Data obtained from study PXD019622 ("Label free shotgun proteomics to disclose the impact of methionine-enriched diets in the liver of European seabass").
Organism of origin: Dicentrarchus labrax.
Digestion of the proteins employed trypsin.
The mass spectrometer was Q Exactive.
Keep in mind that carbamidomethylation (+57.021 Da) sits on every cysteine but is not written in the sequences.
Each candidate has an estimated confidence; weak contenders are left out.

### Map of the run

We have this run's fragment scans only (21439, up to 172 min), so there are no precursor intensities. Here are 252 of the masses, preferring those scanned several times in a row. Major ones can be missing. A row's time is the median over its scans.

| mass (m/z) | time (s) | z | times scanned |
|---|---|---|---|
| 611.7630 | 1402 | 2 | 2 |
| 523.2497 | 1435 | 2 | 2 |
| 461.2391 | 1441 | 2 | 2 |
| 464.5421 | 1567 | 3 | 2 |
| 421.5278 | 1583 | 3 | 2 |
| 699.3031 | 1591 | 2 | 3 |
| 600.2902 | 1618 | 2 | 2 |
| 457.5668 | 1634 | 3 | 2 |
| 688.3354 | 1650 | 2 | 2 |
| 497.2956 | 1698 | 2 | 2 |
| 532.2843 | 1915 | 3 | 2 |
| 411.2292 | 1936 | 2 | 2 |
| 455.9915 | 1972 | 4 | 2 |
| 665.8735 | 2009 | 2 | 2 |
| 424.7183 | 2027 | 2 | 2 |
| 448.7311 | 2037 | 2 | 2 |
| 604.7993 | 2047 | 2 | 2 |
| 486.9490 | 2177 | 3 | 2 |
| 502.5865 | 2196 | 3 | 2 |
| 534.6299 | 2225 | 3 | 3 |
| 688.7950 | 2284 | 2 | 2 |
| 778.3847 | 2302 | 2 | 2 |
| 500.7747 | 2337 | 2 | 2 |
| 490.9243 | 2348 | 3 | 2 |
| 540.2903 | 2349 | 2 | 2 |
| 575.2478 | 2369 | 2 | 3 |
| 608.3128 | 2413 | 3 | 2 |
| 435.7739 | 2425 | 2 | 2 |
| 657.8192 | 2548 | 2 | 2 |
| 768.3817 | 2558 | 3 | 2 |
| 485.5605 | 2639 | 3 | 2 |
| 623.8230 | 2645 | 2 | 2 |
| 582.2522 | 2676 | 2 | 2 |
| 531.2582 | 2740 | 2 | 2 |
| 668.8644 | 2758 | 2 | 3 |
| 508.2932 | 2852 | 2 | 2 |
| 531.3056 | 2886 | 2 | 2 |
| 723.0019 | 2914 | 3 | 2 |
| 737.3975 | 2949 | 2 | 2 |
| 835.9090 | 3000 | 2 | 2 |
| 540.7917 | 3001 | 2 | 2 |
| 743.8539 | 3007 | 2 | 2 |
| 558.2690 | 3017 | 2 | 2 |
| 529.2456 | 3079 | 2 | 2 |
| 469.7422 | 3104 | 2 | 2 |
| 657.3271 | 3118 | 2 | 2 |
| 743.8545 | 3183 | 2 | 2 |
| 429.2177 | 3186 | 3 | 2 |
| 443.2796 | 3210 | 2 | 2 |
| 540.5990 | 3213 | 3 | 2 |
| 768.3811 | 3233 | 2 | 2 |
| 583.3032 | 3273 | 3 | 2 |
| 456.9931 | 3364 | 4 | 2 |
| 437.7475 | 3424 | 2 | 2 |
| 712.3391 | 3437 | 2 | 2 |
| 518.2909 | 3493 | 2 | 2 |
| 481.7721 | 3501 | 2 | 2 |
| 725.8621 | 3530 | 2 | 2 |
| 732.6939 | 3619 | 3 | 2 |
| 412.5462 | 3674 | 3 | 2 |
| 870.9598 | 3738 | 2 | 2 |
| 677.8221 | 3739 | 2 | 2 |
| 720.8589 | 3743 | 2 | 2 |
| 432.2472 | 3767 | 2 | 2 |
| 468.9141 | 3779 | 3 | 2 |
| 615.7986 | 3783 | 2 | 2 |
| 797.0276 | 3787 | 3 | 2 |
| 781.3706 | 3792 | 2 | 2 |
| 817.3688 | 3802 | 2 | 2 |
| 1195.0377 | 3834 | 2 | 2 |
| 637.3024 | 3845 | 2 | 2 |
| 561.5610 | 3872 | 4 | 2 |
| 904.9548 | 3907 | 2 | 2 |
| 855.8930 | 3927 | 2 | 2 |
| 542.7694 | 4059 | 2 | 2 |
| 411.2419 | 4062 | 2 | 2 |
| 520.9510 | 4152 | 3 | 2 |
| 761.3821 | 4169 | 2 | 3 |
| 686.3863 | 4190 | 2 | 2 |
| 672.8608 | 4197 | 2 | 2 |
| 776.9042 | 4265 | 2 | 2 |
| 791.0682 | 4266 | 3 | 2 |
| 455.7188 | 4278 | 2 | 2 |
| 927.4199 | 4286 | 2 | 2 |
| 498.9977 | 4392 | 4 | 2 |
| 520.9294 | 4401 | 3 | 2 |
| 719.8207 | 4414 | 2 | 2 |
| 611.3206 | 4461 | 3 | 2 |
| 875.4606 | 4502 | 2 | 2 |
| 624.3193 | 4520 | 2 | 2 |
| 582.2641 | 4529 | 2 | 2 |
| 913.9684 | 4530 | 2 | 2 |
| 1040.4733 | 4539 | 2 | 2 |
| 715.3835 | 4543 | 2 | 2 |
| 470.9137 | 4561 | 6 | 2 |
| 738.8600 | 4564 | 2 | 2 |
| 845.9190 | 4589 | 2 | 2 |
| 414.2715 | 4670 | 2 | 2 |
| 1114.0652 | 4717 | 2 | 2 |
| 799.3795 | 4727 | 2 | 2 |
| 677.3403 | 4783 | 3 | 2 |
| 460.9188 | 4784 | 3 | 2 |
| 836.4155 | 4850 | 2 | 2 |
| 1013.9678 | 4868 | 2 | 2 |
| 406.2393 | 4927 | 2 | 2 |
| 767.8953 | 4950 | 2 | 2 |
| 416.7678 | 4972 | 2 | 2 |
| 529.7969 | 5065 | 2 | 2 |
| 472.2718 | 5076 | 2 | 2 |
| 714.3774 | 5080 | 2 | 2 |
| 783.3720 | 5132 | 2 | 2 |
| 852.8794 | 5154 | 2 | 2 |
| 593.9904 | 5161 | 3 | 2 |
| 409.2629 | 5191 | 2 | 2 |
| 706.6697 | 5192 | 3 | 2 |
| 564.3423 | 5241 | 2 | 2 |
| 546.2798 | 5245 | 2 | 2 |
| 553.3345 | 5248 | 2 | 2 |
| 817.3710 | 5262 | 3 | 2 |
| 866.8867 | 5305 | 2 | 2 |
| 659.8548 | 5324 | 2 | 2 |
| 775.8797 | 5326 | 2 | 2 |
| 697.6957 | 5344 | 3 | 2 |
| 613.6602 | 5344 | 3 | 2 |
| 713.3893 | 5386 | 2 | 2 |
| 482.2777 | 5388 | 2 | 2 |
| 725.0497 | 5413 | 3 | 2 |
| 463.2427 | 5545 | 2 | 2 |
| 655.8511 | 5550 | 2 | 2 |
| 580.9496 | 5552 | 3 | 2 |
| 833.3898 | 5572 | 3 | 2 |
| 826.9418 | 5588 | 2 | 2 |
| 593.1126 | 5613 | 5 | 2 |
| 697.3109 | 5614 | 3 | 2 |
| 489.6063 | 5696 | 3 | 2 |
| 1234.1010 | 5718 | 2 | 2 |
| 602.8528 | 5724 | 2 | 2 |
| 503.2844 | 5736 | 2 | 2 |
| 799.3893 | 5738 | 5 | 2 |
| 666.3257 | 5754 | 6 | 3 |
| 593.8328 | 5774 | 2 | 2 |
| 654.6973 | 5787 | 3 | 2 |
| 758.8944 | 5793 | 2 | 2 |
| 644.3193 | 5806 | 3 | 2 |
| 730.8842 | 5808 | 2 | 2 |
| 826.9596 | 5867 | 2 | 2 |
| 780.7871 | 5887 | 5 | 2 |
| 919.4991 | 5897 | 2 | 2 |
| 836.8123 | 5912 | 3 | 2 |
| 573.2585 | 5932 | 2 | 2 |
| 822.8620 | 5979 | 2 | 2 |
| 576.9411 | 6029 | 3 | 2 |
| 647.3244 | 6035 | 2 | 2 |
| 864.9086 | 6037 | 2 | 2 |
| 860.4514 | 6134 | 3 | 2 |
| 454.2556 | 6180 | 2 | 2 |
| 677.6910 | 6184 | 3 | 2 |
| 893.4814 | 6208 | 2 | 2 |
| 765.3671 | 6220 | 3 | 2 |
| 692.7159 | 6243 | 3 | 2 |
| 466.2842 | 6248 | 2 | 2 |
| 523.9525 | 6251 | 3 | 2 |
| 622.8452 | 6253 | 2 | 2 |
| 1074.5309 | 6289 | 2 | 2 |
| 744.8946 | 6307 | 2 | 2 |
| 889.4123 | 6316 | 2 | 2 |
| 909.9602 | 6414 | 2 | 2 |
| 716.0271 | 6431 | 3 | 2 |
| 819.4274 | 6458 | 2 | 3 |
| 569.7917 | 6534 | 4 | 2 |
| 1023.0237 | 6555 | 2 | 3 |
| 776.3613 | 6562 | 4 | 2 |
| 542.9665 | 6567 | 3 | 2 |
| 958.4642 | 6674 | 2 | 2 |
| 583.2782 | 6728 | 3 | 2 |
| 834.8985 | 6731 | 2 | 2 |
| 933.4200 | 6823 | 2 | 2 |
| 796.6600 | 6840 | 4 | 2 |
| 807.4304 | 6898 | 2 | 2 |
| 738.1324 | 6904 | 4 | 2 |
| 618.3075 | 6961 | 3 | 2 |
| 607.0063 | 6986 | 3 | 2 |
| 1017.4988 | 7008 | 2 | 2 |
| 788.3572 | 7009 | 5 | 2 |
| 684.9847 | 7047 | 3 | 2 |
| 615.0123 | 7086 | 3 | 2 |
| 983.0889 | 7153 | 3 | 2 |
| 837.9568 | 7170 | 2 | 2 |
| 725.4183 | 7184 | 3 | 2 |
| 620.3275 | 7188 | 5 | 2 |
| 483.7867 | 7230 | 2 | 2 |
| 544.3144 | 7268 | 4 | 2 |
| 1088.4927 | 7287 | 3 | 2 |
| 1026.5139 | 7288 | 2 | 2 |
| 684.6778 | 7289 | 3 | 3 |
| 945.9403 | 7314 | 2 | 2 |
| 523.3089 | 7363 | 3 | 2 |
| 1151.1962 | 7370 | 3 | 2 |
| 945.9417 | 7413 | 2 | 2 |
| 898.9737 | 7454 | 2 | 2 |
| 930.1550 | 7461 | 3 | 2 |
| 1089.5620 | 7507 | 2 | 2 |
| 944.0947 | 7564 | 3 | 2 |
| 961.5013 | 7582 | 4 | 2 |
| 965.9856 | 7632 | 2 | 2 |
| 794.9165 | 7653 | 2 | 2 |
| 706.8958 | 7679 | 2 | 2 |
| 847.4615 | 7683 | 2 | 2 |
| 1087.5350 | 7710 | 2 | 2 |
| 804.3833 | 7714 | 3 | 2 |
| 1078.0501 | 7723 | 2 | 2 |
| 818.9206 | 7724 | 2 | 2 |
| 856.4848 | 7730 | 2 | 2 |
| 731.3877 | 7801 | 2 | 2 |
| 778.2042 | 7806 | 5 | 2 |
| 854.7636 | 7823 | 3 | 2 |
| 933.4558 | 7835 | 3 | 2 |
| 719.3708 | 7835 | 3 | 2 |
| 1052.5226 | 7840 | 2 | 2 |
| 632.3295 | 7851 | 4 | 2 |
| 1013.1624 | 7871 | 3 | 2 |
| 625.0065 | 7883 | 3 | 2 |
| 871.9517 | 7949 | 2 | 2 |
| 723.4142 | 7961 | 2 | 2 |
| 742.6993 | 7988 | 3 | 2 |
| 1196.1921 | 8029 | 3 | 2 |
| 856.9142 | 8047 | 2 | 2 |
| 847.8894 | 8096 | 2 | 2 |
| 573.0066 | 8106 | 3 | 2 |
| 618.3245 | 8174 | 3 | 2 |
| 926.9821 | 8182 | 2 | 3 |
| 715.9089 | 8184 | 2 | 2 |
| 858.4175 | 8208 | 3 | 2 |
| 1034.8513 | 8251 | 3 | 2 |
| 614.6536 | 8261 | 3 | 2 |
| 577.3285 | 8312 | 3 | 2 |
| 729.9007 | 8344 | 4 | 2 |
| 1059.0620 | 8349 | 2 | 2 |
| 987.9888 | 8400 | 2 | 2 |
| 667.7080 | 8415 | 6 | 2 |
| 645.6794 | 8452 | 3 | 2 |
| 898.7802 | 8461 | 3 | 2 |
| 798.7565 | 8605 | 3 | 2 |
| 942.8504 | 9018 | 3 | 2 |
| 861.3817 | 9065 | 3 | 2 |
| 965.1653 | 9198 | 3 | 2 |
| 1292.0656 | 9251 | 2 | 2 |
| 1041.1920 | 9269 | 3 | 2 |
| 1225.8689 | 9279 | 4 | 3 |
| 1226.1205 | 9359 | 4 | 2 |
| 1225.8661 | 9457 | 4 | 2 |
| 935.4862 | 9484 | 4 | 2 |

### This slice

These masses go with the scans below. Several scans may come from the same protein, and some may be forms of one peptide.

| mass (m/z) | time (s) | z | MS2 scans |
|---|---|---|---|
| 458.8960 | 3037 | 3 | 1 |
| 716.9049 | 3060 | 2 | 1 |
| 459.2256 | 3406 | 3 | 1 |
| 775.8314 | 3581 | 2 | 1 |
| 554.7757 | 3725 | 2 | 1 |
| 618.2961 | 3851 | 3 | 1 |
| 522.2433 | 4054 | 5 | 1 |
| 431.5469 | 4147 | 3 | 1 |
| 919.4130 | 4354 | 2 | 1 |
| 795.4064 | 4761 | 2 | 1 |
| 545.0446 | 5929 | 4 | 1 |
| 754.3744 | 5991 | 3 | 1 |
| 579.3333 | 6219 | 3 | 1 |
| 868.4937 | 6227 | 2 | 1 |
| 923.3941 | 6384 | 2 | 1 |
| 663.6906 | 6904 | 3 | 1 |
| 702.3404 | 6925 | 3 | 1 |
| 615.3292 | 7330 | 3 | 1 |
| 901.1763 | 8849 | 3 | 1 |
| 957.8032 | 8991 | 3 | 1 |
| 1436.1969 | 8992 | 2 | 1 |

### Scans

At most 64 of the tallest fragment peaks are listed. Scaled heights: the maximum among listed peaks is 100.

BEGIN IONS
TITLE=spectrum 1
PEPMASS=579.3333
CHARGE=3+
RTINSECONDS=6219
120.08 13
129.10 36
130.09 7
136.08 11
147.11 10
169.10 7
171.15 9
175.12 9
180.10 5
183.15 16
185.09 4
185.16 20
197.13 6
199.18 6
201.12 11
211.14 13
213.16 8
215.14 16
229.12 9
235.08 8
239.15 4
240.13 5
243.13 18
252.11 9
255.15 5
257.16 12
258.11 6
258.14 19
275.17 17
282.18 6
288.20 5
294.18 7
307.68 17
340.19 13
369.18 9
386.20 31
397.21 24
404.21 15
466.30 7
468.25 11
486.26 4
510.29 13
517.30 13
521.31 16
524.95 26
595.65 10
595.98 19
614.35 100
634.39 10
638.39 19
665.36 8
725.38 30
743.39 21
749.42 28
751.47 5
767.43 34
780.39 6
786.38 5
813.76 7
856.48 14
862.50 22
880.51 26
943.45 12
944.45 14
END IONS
Assigned peaks: 614.35 [y5], 129.10 [y1-H2O], 767.43 [b7], 386.20 [y3-H2O], 725.38 [y6-H2O], 749.42 [b7-H2O], 880.51 [b8], 397.21 [int. PALD], 862.50 [b8-H2O], 743.39 [y6], 258.14 [y2-NH3], 243.13 [b2], 307.68 [y5^2], 275.17 [y2], 183.15 [int. PI-CO], 521.31 [b5-H2O], 215.14 [a2], 404.21 [y3], 856.48 [y7], 517.30 [y4], 510.29 [int. PALDL], 211.14 [int. PI], 340.19 [int. LEP], 257.16 [y2-H2O], 201.12 [int. LD-CO], 468.25 [int. PIEQ], 147.11 [y1], 634.39 [b6-H2O], 229.12 [int. LD], 130.09 [y1-NH3], 169.10 [int. PA], 258.11 [int. EQ], 282.18 [int. PAL]
ID: EIKPALDLLEPIEQK
Match confidence: 99%

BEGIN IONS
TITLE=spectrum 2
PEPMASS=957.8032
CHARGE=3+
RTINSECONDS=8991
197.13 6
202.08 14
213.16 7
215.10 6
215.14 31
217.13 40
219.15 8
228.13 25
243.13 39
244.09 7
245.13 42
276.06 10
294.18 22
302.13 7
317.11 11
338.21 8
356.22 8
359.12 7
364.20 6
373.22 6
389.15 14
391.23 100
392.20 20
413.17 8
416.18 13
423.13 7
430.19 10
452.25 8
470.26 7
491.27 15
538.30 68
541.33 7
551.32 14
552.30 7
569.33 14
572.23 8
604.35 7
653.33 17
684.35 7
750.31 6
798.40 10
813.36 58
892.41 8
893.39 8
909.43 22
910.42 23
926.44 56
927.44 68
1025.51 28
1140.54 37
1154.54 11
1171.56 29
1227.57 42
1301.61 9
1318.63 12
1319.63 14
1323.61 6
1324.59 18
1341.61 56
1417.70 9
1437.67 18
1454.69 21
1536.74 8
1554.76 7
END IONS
Assigned peaks: 391.23 [y3], 538.30 [y4], 927.44 [b8], 813.36 [y6], 926.44 [y7], 1341.61 [y11], 1227.57 [y10], 245.13 [int. PF], 217.13 [int. PF-CO], 243.13 [b2], 1140.54 [y9], 215.14 [a2], 1171.56 [b10], 1025.51 [y8], 228.13 [int. LN], 910.42 [b8-NH3], 294.18 [y2], 909.43 [b8-H2O], 1454.69 [y12], 392.20 [int. PFF], 1437.67 [y12-NH3], 1324.59 [y11-NH3], 653.33 [y5], 491.27 [int. PFFV], 202.08 [int. NS], 551.32 [b5-H2O], 569.33 [b5], 389.15 [int. ICD], 1319.63 [b11 13C], 416.18 [int. NSDV], 1318.63 [b11], 1154.54 [b10-NH3], 317.11 [int. NSD], 430.19 [int. LNSD], 798.40 [b7], 276.06 [int. CD], 1301.61 [b11-NH3], 1417.70 [b12], 338.21 [b3-H2O], 1536.74 [y13-NH3], 452.25 [b4-H2O], 356.22 [b3], 213.16 [int. VL], 244.09 [int. NE], 470.26 [b4], 541.33 [a5], 302.13 [int. SDV], 604.35 [int. PFFVL], 684.35 [b6], 423.13 [int. CDF], 552.30 [b5-NH3], 359.12 [int. DNE], 1323.61 [y11-H2O], 373.22 [y3-H2O], 215.10 [int. VD]
ID: ELLNVDNEPFFVLNSDVICDFPFK
Match confidence: 99%

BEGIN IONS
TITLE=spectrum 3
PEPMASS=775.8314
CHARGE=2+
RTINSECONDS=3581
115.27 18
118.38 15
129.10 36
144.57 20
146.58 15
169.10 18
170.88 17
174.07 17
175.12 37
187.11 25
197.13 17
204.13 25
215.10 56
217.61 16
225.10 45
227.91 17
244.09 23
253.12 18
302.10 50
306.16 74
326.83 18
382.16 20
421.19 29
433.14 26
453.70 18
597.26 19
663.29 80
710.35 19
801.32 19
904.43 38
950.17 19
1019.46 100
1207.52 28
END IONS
Assigned peaks: 1019.46 [y8], 663.29 [y5], 306.16 [y2], 215.10 [b2], 302.10 [int. DEG], 904.43 [y7], 175.12 [y1], 421.19 [y3], 1207.52 [y10], 433.14 [int. DEGM], 187.11 [a2], 244.09 [int. DQ]
ID: VDEGMDQINQDMR
Match confidence: 99%

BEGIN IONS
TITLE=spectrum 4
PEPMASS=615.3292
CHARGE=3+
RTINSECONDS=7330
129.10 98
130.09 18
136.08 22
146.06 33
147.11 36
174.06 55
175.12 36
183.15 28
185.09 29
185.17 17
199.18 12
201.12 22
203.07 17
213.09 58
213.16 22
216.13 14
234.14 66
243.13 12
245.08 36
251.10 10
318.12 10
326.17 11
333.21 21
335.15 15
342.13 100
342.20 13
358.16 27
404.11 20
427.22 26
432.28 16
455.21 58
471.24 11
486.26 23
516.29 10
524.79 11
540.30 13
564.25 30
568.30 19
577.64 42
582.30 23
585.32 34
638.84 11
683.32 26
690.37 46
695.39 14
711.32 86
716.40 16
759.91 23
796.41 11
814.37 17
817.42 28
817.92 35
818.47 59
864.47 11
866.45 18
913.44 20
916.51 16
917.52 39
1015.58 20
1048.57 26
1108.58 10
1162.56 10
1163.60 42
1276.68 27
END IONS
Assigned peaks: 342.13 [int. PDE], 129.10 [y1-H2O], 234.14 [y2], 818.47 [y7], 455.21 [b4], 690.37 [y6], 577.64 [y15^3], 1163.60 [y10], 917.52 [y8], 147.11 [y1], 817.92 [y14^2 13C], 183.15 [a2], 817.42 [y14^2], 1276.68 [y11], 358.16 [int. DEI], 1048.57 [y9], 427.22 [a4], 683.32 [int. PDEIID], 759.91 [y13^2], 486.26 [int. VKEE], 582.30 [y10^2], 333.21 [y3], 568.30 [b5], 130.09 [y1-NH3], 432.28 [y4], 216.13 [y2-H2O], 695.39 [y12^2], 342.20 [int. IID], 540.30 [a5], 524.79 [y9^2], 796.41 [b7], 638.84 [y11^2], 326.17 [b3], 471.24 [int. DEII]
ID: IPDEIIDMVKEEVVSK
Match confidence: 99%

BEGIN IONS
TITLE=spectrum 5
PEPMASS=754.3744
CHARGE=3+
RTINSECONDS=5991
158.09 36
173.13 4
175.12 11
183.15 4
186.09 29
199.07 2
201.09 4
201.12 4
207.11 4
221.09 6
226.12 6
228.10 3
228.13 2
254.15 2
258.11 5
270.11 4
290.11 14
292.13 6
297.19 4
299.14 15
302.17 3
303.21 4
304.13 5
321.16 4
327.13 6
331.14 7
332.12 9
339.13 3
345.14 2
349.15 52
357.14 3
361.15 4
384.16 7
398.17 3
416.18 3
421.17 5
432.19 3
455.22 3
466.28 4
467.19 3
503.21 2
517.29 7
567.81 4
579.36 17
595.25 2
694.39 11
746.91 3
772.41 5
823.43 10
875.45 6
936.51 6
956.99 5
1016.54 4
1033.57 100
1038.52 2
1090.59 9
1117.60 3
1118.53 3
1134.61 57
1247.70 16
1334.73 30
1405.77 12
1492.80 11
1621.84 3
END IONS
Assigned peaks: 1033.57 [y8], 1134.61 [y9], 349.15 [b3], 158.09 [a2], 1334.73 [y11], 186.09 [b2], 579.36 [y4], 1247.70 [y10], 299.14 [int. YY-CO], 1405.77 [y12], 694.39 [y5], 175.12 [y1], 1492.80 [y13], 823.43 [y6], 332.12 [b3-NH3], 384.16 [int. YYG], 517.29 [y8^2], 331.14 [b3-H2O], 875.45 [y16^2], 292.13 [int. YGA], 936.51 [y7], 327.13 [int. YY], 221.09 [int. YG], 258.11 [int. GAE], 421.17 [int. YGAE], 956.99 [y17^2], 201.09 [int. AE], 567.81 [y9^2], 201.12 [int. SI], 466.28 [y3], 1016.54 [y8-NH3], 321.16 [a3], 303.21 [y2], 173.13 [int. SI-CO], 302.17 [int. SIT], 1621.84 [y14], 1038.52 [y18^2], 345.14 [int. GAES]
ID: NAYYGAESASITPLEDLYKR
Match confidence: 99%

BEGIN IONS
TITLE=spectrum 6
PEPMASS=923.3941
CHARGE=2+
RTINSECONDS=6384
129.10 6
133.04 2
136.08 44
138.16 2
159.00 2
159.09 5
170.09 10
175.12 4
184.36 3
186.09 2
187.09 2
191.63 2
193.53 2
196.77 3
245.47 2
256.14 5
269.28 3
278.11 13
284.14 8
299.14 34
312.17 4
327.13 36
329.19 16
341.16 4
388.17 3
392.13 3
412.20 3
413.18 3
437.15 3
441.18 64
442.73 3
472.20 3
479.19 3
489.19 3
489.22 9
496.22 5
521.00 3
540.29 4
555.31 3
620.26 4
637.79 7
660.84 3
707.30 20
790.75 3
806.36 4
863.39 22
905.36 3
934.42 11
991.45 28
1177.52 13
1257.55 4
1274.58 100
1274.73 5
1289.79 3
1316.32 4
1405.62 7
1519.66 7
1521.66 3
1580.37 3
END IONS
Assigned peaks: 136.08 [immonium Y], 327.13 [b3], 299.14 [a3], 1519.66 [y12], 175.12 [y1], 133.04 [immonium C(cam)]
ID: DPNDYVCHSYSYGLR
Match confidence: 60%

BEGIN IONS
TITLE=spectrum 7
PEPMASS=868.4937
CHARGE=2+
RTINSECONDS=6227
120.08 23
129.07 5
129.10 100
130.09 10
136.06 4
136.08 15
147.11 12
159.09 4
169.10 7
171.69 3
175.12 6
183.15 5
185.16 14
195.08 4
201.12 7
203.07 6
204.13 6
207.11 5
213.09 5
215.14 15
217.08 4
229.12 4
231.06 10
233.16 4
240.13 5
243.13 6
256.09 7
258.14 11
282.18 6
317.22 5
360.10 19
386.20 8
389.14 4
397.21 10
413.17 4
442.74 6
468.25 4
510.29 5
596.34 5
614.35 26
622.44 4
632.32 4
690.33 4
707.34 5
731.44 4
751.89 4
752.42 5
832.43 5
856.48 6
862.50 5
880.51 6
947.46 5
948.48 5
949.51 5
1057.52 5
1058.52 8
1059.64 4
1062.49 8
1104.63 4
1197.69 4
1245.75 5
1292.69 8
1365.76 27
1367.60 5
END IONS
Same neutral mass as scan 1, at another charge and at about the same time. Shared peaks include scan 1's b2, b8, y1, y5 and y7.
Assigned peaks: 129.10 [y1-H2O], 1365.76 [y12], 614.35 [y5], 215.14 [a2], 147.11 [y1], 258.14 [y2-NH3], 397.21 [int. PALD], 130.09 [y1-NH3], 386.20 [y3-H2O], 880.51 [b8], 243.13 [b2], 856.48 [y7], 282.18 [int. PAL], 510.29 [int. PALDL], 596.34 [y5-H2O], 862.50 [b8-H2O], 468.25 [int. PIEQ], 1104.63 [b10-H2O]
ID: EIKPALDLLEPIEQK
Match confidence: 90%

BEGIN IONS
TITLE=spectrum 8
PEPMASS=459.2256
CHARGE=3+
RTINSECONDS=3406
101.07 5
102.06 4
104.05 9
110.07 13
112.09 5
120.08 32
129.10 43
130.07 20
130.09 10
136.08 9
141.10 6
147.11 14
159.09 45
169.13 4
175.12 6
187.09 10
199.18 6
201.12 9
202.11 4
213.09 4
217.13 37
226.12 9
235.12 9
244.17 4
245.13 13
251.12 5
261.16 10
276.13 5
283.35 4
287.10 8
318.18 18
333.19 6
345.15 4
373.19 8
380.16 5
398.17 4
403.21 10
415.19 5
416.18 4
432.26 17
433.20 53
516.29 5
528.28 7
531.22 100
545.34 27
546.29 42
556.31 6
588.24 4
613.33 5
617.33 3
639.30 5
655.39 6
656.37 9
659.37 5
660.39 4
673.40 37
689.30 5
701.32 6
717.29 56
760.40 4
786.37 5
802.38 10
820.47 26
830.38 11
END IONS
Assigned peaks: 531.22 [b5], 717.29 [b6], 433.20 [y4], 159.09 [immonium W], 129.10 [y1-H2O], 546.29 [y5], 318.18 [y3], 147.11 [y1], 830.38 [b7], 261.16 [y2], 130.09 [y1-NH3], 802.38 [a7], 287.10 [int. N(deam)GN], 528.28 [int. DWIL], 689.30 [a6], 112.09 [immonium R-NH3], 415.19 [y4-H2O], 659.37 [y6], 416.18 [y4-NH3]
ID: RDGSDWILN(deam)GNK
Match confidence: 99%

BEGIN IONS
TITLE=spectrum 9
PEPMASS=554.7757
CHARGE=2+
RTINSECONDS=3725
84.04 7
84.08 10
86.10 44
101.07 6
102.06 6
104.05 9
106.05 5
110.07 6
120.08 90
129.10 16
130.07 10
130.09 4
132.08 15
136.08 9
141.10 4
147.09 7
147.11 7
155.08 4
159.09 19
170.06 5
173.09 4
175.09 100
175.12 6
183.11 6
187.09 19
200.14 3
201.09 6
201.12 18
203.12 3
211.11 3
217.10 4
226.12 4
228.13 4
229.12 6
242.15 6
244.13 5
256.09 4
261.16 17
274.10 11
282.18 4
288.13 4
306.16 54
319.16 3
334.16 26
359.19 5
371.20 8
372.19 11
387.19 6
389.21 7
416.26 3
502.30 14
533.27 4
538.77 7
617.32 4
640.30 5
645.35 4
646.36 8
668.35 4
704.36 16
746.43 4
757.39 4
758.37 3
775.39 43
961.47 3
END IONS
Assigned peaks: 120.08 [immonium F], 306.16 [a2], 86.10 [immonium L/I], 775.39 [y7], 334.16 [b2], 159.09 [immonium W], 201.12 [int. DL-CO], 261.16 [y2], 129.10 [y1-H2O], 704.36 [y6], 502.30 [y4], 274.10 [int. ASD], 372.19 [y3-NH3], 84.08 [immonium K-NH3], 371.20 [y3-H2O], 84.04 [immonium Q-NH3], 389.21 [y3], 147.11 [y1], 387.19 [int. ASDL], 229.12 [int. DL], 101.07 [immonium Q], 242.15 [int. LQ], 244.13 [y2-NH3], 130.09 [y1-NH3], 256.09 [int. ASD-H2O], 617.32 [y5], 757.39 [y7-H2O], 961.47 [y8], 758.37 [y7-NH3]
ID: FWASDLQNK
Match confidence: 99%

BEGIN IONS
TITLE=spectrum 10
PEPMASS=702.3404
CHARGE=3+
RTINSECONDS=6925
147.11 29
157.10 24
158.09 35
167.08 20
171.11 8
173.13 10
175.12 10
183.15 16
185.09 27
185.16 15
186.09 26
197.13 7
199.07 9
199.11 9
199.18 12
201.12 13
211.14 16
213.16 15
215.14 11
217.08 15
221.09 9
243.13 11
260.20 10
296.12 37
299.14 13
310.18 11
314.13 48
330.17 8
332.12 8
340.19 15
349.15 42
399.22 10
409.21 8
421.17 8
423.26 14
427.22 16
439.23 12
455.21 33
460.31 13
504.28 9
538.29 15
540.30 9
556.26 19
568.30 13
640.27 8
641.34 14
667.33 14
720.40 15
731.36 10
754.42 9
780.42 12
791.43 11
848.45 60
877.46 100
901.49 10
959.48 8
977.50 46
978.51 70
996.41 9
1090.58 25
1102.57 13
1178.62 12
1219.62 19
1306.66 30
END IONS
Against scan 5, the neutral mass is about 156.10 Da lighter. The peaks in common include scan 5's b2 and b3. Moved by the same mass: that scan's y2 to 147.11 (y1 here), y3 to 310.18 (y2 here), y4 to 423.26 (y3 here), y5 to 538.29 (y4 here), y6 to 667.33 (y5 here).
Assigned peaks: 877.46 [y7], 978.51 [y8], 349.15 [b3], 158.09 [a2], 455.21 [int. PLED], 147.11 [y1], 186.09 [b2], 538.29 [y4], 340.19 [int. PLE], 423.26 [y3], 667.33 [y5], 568.30 [int. PLEDL], 1178.62 [y10], 780.42 [y6], 439.23 [y7^2], 310.18 [y2], 731.36 [int. PLEDLY], 399.22 [int. SITP], 996.41 [b10-H2O], 640.27 [b6], 421.17 [int. YGAE], 332.12 [b3-NH3]
ID: NAYYGAESASITPLEDLYK
Match confidence: 99%

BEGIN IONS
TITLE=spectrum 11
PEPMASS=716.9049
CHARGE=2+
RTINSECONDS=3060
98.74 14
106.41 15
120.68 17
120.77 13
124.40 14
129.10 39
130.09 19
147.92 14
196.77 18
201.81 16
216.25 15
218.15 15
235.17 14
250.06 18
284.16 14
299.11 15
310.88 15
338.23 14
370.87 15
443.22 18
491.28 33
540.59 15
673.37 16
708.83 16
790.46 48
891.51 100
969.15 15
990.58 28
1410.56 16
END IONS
Assigned peaks: 891.51 [y8], 790.46 [y7], 129.10 [y1-H2O], 491.28 [y4], 990.58 [y9], 130.09 [y1-NH3], 443.22 [b5]
ID: AGVNTVTSLVESKK
Match confidence: 90%

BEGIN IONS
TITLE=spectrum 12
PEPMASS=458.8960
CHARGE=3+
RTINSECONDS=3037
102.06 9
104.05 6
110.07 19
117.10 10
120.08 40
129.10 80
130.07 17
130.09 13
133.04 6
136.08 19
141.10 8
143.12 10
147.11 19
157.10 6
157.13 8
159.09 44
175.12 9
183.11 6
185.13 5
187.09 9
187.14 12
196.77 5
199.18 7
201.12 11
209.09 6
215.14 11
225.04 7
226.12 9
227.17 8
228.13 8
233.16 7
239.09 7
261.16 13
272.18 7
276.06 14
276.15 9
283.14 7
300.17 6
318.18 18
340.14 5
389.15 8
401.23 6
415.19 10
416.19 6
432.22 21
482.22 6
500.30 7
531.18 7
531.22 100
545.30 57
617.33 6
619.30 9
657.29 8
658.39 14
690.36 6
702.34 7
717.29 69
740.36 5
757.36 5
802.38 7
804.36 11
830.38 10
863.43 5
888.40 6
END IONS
Relative to scan 8, the neutral mass is about 0.99 Da lighter. Shared peaks include scan 8's b5, b6, b7, y1, y2 and y3. Shifted by that mass: that scan's y4 to 432.22, y5 to 545.30, y6 to 658.39.
Assigned peaks: 531.22 [b5], 129.10 [y1-H2O], 717.29 [b6], 545.30 [y5], 159.09 [immonium W], 432.22 [y4], 147.11 [y1], 318.18 [y3], 658.39 [y6], 261.16 [y2], 130.09 [y1-NH3], 415.19 [y4-NH3], 830.38 [b7], 227.17 [int. IL], 228.13 [int. LN], 802.38 [a7], 272.18 [int. WI-CO], 199.18 [int. IL-CO], 300.17 [int. WI], 416.19 [b4]
ID: RDGSDWILNGNK
Match confidence: 99%

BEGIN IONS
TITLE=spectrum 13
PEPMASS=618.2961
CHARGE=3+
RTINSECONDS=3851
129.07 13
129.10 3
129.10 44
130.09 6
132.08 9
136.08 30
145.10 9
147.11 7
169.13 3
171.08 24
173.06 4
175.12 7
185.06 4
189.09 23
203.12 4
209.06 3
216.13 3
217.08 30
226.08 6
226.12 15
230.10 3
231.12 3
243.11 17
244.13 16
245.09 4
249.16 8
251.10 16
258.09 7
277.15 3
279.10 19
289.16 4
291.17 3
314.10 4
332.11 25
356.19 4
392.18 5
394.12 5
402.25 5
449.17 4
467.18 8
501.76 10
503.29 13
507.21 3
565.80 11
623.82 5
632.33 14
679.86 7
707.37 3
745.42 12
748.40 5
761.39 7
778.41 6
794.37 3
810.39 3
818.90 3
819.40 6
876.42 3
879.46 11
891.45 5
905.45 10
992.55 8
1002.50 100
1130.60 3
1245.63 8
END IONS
Assigned peaks: 1002.50 [y8], 136.08 [immonium Y], 217.08 [b2], 332.11 [b3], 189.09 [a2], 279.10 [int. DY], 251.10 [int. DY-CO], 244.13 [int. DK], 632.33 [y5], 503.29 [y4], 745.42 [y6], 565.80 [y9^2], 501.76 [y8^2], 905.45 [y7], 249.16 [int. YL-CO], 1245.63 [y10], 175.12 [y1], 761.39 [y12^2], 258.09 [int. PC], 679.86 [y11^2], 394.12 [int. DDY], 402.25 [y3], 392.18 [int. DYL], 314.10 [b3-H2O], 289.16 [y2], 216.13 [int. DK-CO], 507.21 [int. DDYL], 230.10 [int. PC-CO], 810.39 [y13-NH3^2], 1130.60 [y9], 277.15 [int. YL], 876.42 [y14^2], 818.90 [y13^2]
ID: TDDYLDKPCIETINR
Match confidence: 99%

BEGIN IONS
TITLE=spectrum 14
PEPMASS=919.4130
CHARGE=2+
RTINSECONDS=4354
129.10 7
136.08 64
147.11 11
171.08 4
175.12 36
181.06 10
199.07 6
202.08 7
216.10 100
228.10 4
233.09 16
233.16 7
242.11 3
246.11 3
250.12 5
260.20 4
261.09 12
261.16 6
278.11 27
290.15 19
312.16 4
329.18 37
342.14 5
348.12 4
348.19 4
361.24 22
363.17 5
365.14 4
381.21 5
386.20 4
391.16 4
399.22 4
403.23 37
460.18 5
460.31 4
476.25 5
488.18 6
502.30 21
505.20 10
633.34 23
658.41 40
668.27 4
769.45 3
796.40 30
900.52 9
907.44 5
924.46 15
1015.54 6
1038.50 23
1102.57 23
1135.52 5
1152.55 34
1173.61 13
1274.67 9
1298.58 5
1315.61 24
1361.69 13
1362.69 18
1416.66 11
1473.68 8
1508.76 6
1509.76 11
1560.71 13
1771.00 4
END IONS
Assigned peaks: 136.08 [immonium Y], 403.23 [y3], 175.12 [y1], 1152.55 [y9], 796.40 [y6], 278.11 [b2], 1315.61 [y10], 633.34 [y5], 1038.50 [y8], 502.30 [y4], 290.15 [y2], 924.46 [y7], 1560.71 [y13], 261.09 [b2-NH3], 1416.66 [y11], 505.20 [b5-H2O], 1473.68 [y12], 202.08 [int. NS], 1135.52 [y9-NH3], 907.44 [y7-NH3], 1298.58 [y10-NH3], 250.12 [a2], 668.27 [b6-H2O], 365.14 [b3], 348.12 [b3-NH3], 228.10 [int. SGT-H2O], 386.20 [y3-NH3], 246.11 [int. SGT]
ID: YNSGTYNNQYMVLDR
Match confidence: 99%
Another precursor seems to contribute: SQIFSTASDNQPTVTIK (2+, m/z 918.97): 147.11 [y1], 216.10 [b2], 260.20 [y2], 329.18 [b3], 361.24 [y3], 460.31 [y4], 476.25 [b4], 658.41 [y6], 900.52 [y8], 1015.54 [y9], 1102.57 [y10], 1173.61 [y11], 1274.67 [y12], 1361.69 [y13], 1508.76 [y14]

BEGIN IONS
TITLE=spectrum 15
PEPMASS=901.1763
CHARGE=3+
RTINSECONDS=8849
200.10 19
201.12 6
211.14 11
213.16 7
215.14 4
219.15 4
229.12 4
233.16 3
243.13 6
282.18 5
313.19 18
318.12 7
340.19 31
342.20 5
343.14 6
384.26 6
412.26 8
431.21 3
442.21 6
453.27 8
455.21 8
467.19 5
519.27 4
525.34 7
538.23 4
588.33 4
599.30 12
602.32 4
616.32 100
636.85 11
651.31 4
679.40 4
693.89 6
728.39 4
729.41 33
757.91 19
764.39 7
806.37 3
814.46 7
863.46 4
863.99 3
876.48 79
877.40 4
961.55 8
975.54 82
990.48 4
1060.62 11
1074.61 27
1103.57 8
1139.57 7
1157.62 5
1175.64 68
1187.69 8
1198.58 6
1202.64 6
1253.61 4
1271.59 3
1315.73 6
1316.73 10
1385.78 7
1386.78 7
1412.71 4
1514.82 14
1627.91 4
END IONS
Assigned peaks: 616.32 [y5], 975.54 [y8], 876.48 [y7], 1175.64 [b11], 729.41 [y6], 340.19 [int. PIE], 1074.61 [y9], 757.91 [b14^2], 200.10 [b2], 313.19 [b3], 1514.82 [b14], 599.30 [y5-NH3], 1060.62 [b10], 211.14 [int. PI], 636.85 [b12^2], 1316.73 [y11], 453.27 [int. PIEL], 961.55 [b9], 455.21 [int. DPIE], 1187.69 [y10], 412.26 [b4], 318.12 [y2-NH3], 814.46 [b15^2], 213.16 [int. LV], 525.34 [b5], 1385.78 [b13], 1386.78 [b13 13C], 243.13 [int. IE], 442.21 [int. PALC], 384.26 [a4], 1157.62 [b11-H2O], 467.19 [int. HDVD], 342.20 [int. ELV], 282.18 [int. LPA], 215.14 [int. IE-CO], 1627.91 [b15], 519.27 [y4], 588.33 [b11^2], 863.99 [b16^2], 431.21 [y3-NH3]
ID: AQLVIIAHDVDPIELVVFLPALCR
Match confidence: 99%

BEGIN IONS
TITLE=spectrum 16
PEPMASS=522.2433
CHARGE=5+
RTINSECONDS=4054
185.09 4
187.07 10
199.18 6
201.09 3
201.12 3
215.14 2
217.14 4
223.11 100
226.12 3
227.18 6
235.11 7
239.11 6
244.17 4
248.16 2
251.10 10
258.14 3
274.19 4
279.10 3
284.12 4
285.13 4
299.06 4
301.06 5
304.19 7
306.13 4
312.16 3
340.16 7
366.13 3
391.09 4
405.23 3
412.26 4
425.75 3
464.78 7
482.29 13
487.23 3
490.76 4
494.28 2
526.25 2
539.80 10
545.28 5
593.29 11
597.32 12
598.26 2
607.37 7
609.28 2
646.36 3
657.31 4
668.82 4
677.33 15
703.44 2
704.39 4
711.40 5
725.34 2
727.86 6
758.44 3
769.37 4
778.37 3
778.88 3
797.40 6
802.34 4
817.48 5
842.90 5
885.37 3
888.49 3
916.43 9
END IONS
Assigned peaks: 223.11 [a2], 677.33 [y10^2], 482.29 [y7^2], 597.32 [y9^2], 251.10 [b2], 539.80 [y8^2], 187.07 [int. DA], 916.43 [y14^2], 607.37 [y4], 304.19 [y4^2], 340.16 [int. TTH], 239.11 [int. TH], 727.86 [y11^2], 842.90 [y13^2], 285.13 [int. HF], 391.09 [int. CDD], 769.37 [y12-H2O^2], 668.82 [y10-NH3^2], 778.88 [y12^2 13C], 279.10 [int. YD], 425.75 [y6^2], 487.23 [int. TTHF], 366.13 [b3], 778.37 [y12^2], 494.28 [y3]
ID: SYDATTHFETTCDDIKDIYRR
Match confidence: 99%

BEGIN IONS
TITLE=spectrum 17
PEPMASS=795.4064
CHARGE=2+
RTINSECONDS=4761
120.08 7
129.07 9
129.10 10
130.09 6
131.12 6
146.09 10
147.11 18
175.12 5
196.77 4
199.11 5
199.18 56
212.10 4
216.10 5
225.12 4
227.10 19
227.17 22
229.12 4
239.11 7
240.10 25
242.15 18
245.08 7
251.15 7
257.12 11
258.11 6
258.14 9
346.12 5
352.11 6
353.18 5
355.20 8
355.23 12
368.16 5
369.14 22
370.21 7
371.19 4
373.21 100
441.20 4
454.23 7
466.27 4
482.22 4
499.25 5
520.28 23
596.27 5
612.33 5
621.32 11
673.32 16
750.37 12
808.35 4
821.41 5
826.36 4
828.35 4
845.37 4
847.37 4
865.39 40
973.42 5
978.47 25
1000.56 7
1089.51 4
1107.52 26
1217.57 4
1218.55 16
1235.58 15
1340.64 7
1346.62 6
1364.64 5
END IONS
Assigned peaks: 373.21 [y3], 199.18 [a2], 865.39 [y7], 1107.52 [y9], 978.47 [y8], 240.10 [int. QE-H2O], 520.28 [y4], 227.17 [b2], 227.10 [int. PE], 147.11 [y1], 242.15 [int. LQ], 673.32 [y11-H2O^2], 1218.55 [y10-NH3], 1235.58 [y10], 750.37 [y6], 355.23 [b3], 257.12 [int. QQ], 621.32 [y5], 129.10 [y1-H2O], 258.14 [y2-H2O], 355.20 [y3-H2O], 120.08 [immonium F], 245.08 [int. DE], 370.21 [int. LQQ], 258.11 [int. QE], 130.09 [y1-NH3], 499.25 [int. LQQE], 353.18 [int. QEI-H2O], 612.33 [b5], 199.11 [int. PE-CO], 346.12 [int. DET], 229.12 [int. ID], 371.19 [int. QEI], 1089.51 [y9-H2O], 466.27 [b4-NH3], 1217.57 [y10-H2O]
ID: ILQQEIDETFPEK
Match confidence: 99%

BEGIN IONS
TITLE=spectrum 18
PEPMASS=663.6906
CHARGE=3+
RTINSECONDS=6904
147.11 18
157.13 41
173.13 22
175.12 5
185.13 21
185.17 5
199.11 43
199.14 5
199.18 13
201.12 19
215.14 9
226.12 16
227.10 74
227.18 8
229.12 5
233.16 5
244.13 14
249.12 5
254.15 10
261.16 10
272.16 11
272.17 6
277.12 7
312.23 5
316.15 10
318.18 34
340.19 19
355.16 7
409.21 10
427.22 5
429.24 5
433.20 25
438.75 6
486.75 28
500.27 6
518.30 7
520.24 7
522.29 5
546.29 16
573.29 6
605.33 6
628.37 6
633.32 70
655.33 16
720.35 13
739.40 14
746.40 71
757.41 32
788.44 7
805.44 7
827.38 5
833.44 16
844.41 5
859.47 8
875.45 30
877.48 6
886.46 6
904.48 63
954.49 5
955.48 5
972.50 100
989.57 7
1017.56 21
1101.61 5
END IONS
Assigned peaks: 972.50 [y9], 227.10 [int. PE], 746.40 [y7], 633.32 [y6], 904.48 [b8], 199.11 [int. PE-CO], 157.13 [a2], 318.18 [y3], 757.41 [b7], 875.45 [y8], 486.75 [y9^2], 433.20 [y4], 173.13 [int. LS-CO], 1017.56 [b9], 185.13 [b2], 201.12 [int. LS], 340.19 [int. IPE], 147.11 [y1], 655.33 [int. PEISLD], 546.29 [y5], 244.13 [y2-NH3], 739.40 [b7-H2O], 272.16 [b3], 254.15 [b3-H2O], 316.15 [int. SLD], 261.16 [y2], 277.12 [int. EF], 520.24 [int. DKEF], 989.57 [a9], 518.30 [int. KEFI], 886.46 [b8-H2O], 628.37 [b6], 500.27 [b5], 249.12 [int. EF-CO], 955.48 [y9-H2O 13C], 429.24 [int. LSLD], 427.22 [int. PEIS], 954.49 [y9-H2O], 229.12 [int. LD]
ID: ALSLDKEFIPEISLDGNK
Match confidence: 99%

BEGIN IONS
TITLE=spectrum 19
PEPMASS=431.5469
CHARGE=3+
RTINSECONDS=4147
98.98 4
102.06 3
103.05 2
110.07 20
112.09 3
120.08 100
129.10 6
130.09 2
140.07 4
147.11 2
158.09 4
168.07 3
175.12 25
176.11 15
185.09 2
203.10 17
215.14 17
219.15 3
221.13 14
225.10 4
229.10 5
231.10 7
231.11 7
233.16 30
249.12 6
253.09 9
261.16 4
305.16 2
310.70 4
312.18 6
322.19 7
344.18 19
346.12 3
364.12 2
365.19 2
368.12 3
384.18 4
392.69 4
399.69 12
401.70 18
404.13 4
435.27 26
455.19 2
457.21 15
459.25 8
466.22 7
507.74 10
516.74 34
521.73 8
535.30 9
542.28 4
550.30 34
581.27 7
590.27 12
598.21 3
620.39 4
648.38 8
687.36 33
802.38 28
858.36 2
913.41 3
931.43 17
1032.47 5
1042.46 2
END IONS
Assigned peaks: 120.08 [immonium F], 550.30 [y4], 516.74 [y8^2], 687.36 [y5], 233.16 [a2], 802.38 [y6], 435.27 [y3], 175.12 [y1], 110.07 [immonium H], 344.18 [y5^2], 401.70 [y6^2], 203.10 [int. TE-CO], 931.43 [y7], 457.21 [y7-H2O^2], 221.13 [int. FT-CO], 590.27 [y9^2], 507.74 [y8-H2O^2], 253.09 [int. DH], 231.11 [int. FT-H2O], 322.19 [y2], 581.27 [y9-H2O^2], 231.10 [int. TE], 466.22 [y7^2], 249.12 [int. FT], 1032.47 [y8], 392.69 [y6-H2O^2], 225.10 [int. DH-CO], 158.09 [y1-NH3], 261.16 [b2], 913.41 [y7-H2O], 346.12 [int. TED], 112.09 [immonium R-NH3], 368.12 [int. DHD], 102.06 [immonium E], 305.16 [y2-NH3], 858.36 [b7]
ID: IFTEDHDLFR
Match confidence: 99%

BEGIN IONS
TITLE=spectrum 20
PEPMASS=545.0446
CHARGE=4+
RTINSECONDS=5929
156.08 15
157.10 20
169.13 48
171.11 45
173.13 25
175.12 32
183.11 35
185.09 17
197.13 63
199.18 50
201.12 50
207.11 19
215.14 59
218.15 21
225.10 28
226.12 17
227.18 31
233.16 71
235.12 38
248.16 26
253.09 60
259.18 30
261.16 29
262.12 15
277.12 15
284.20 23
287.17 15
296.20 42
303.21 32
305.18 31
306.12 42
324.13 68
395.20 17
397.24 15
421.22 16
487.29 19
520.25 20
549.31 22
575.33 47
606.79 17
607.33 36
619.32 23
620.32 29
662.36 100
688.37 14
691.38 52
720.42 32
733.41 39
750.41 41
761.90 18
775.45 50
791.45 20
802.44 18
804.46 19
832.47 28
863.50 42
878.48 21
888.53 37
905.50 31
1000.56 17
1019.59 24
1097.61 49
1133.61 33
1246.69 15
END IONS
Assigned peaks: 201.12 [y2-NH3], 1097.61 [y10], 171.11 [b2], 863.50 [y8], 750.41 [y7], 305.18 [y3], 619.32 [b6], 549.31 [y10^2], 218.15 [y2], 520.25 [b5], 1000.56 [y9], 287.17 [y3-H2O]
ID: VADHPVLSFNPHLNAFLSAK
Match confidence: 90%

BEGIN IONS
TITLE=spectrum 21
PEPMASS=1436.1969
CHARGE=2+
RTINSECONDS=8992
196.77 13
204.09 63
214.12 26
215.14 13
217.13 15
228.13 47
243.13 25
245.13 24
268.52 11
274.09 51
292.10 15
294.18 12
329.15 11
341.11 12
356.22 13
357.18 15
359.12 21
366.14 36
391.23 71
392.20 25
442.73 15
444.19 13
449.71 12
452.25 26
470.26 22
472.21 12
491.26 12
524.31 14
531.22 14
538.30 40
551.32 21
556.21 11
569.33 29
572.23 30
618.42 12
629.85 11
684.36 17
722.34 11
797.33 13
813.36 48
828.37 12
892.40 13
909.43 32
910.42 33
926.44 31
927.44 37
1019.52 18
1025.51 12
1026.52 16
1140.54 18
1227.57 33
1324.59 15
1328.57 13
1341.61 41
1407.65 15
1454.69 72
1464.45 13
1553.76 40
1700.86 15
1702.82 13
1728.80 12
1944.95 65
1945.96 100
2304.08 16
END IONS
Same neutral mass as scan 2, in a different charge state and at about the same time. The peaks in common include that scan's y4, y6, y7, y8, y9, y10, y11 and y12.
Assigned peaks: 1945.96 [b17], 1454.69 [y12], 391.23 [y3], 1944.95 [y16], 813.36 [y6], 228.13 [int. LN], 1341.61 [y11], 1553.76 [y13], 538.30 [y4], 927.44 [b8], 910.42 [b8-NH3], 1227.57 [y10], 909.43 [b8-H2O], 926.44 [y7], 569.33 [b5], 452.25 [b4-H2O], 214.12 [int. NV], 243.13 [b2], 392.20 [int. PFF], 245.13 [int. PF], 470.26 [b4], 359.12 [int. DNE], 551.32 [b5-H2O], 1140.54 [y9], 684.36 [b6], 217.13 [int. PF-CO], 1324.59 [y11-NH3], 356.22 [b3], 215.14 [a2], 341.11 [int. DNE-H2O], 1025.51 [y8], 294.18 [y2], 491.26 [int. PFFV], 329.15 [int. NVD]
ID: ELLNVDNEPFFVLNSDVICDFPFK
Match confidence: 99%

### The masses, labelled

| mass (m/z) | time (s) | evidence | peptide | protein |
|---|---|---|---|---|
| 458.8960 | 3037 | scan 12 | RDGSDWILNGNK | acadl |
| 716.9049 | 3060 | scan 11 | AGVNTVTSLVESKK | 60S ribosomal protein L7a (A0A8C4D8M6) |
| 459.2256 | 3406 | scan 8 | RDGSDWILN(deam)GNK | acadl |
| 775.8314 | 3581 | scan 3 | VDEGMDQINQDMR | Synaptosomal-associated protein (A0A8C4D8T7) |
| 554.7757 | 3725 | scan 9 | FWASDLQNK | acadl |
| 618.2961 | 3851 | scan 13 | TDDYLDKPCIETINR | Rab GDP dissociation inhibitor (A0A8C4NUK5) |
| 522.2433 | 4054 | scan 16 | SYDATTHFETTCDDIKDIYRR | Rab GDP dissociation inhibitor (A0A8C4NUK5) |
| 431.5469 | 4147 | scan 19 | IFTEDHDLFR | acadl |
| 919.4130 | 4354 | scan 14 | YNSGTYNNQYMVLDR | plbd1a |
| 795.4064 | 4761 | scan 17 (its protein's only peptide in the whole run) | ILQQEIDETFPEK | unspecific monooxygenase (A0A8C4GY36) (rests on one peptide) |
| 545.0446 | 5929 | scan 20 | VADHPVLSFNPHLNAFLSAK | snx30 |
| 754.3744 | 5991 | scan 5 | NAYYGAESASITPLEDLYKR | Rab GDP dissociation inhibitor (A0A8C4NUK5) |
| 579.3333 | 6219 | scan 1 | EIKPALDLLEPIEQK | Rab GDP dissociation inhibitor (A0A8C4NUK5) |
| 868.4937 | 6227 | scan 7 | EIKPALDLLEPIEQK | Rab GDP dissociation inhibitor (A0A8C4NUK5) |
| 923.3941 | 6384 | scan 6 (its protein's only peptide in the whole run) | DPNDYVCHSYSYGLR (uncertain) | xpr1a, if the peptide is right (rests on one peptide) |
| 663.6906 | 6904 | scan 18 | ALSLDKEFIPEISLDGNK | Prothrombin (A0A8C4GZK5) |
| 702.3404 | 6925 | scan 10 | NAYYGAESASITPLEDLYK | Rab GDP dissociation inhibitor (A0A8C4NUK5) |
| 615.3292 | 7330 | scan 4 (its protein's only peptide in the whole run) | IPDEIIDMVKEEVVSK | LSM4 (rests on one peptide) |
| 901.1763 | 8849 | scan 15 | AQLVIIAHDVDPIELVVFLPALCR | 60S ribosomal protein L7a (A0A8C4D8M6) |
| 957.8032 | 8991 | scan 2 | ELLNVDNEPFFVLNSDVICDFPFK | gmppb |
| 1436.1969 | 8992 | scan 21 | ELLNVDNEPFFVLNSDVICDFPFK | gmppb |

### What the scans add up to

- Scans 1, 5, 7, 10, 13 and 16: 5 peptides of Rab GDP dissociation inhibitor (A0A8C4NUK5). These scans cover residues 34-53, 192-206, 363-377 and 401-421 of its 446 residues.
- Scans 8, 9, 12 and 19: 3 peptides of Long-chain specific acyl-CoA dehydrogenase, mitochondrial (acadl, A0A8C4IX49). These scans cover residues 86-95, 224-235 and 404-412 of its 464 residues.
- Scans 11 and 15: 2 peptides of 60S ribosomal protein L7a (A0A8C4D8M6). These scans cover residues 129-166 of its 257 residues.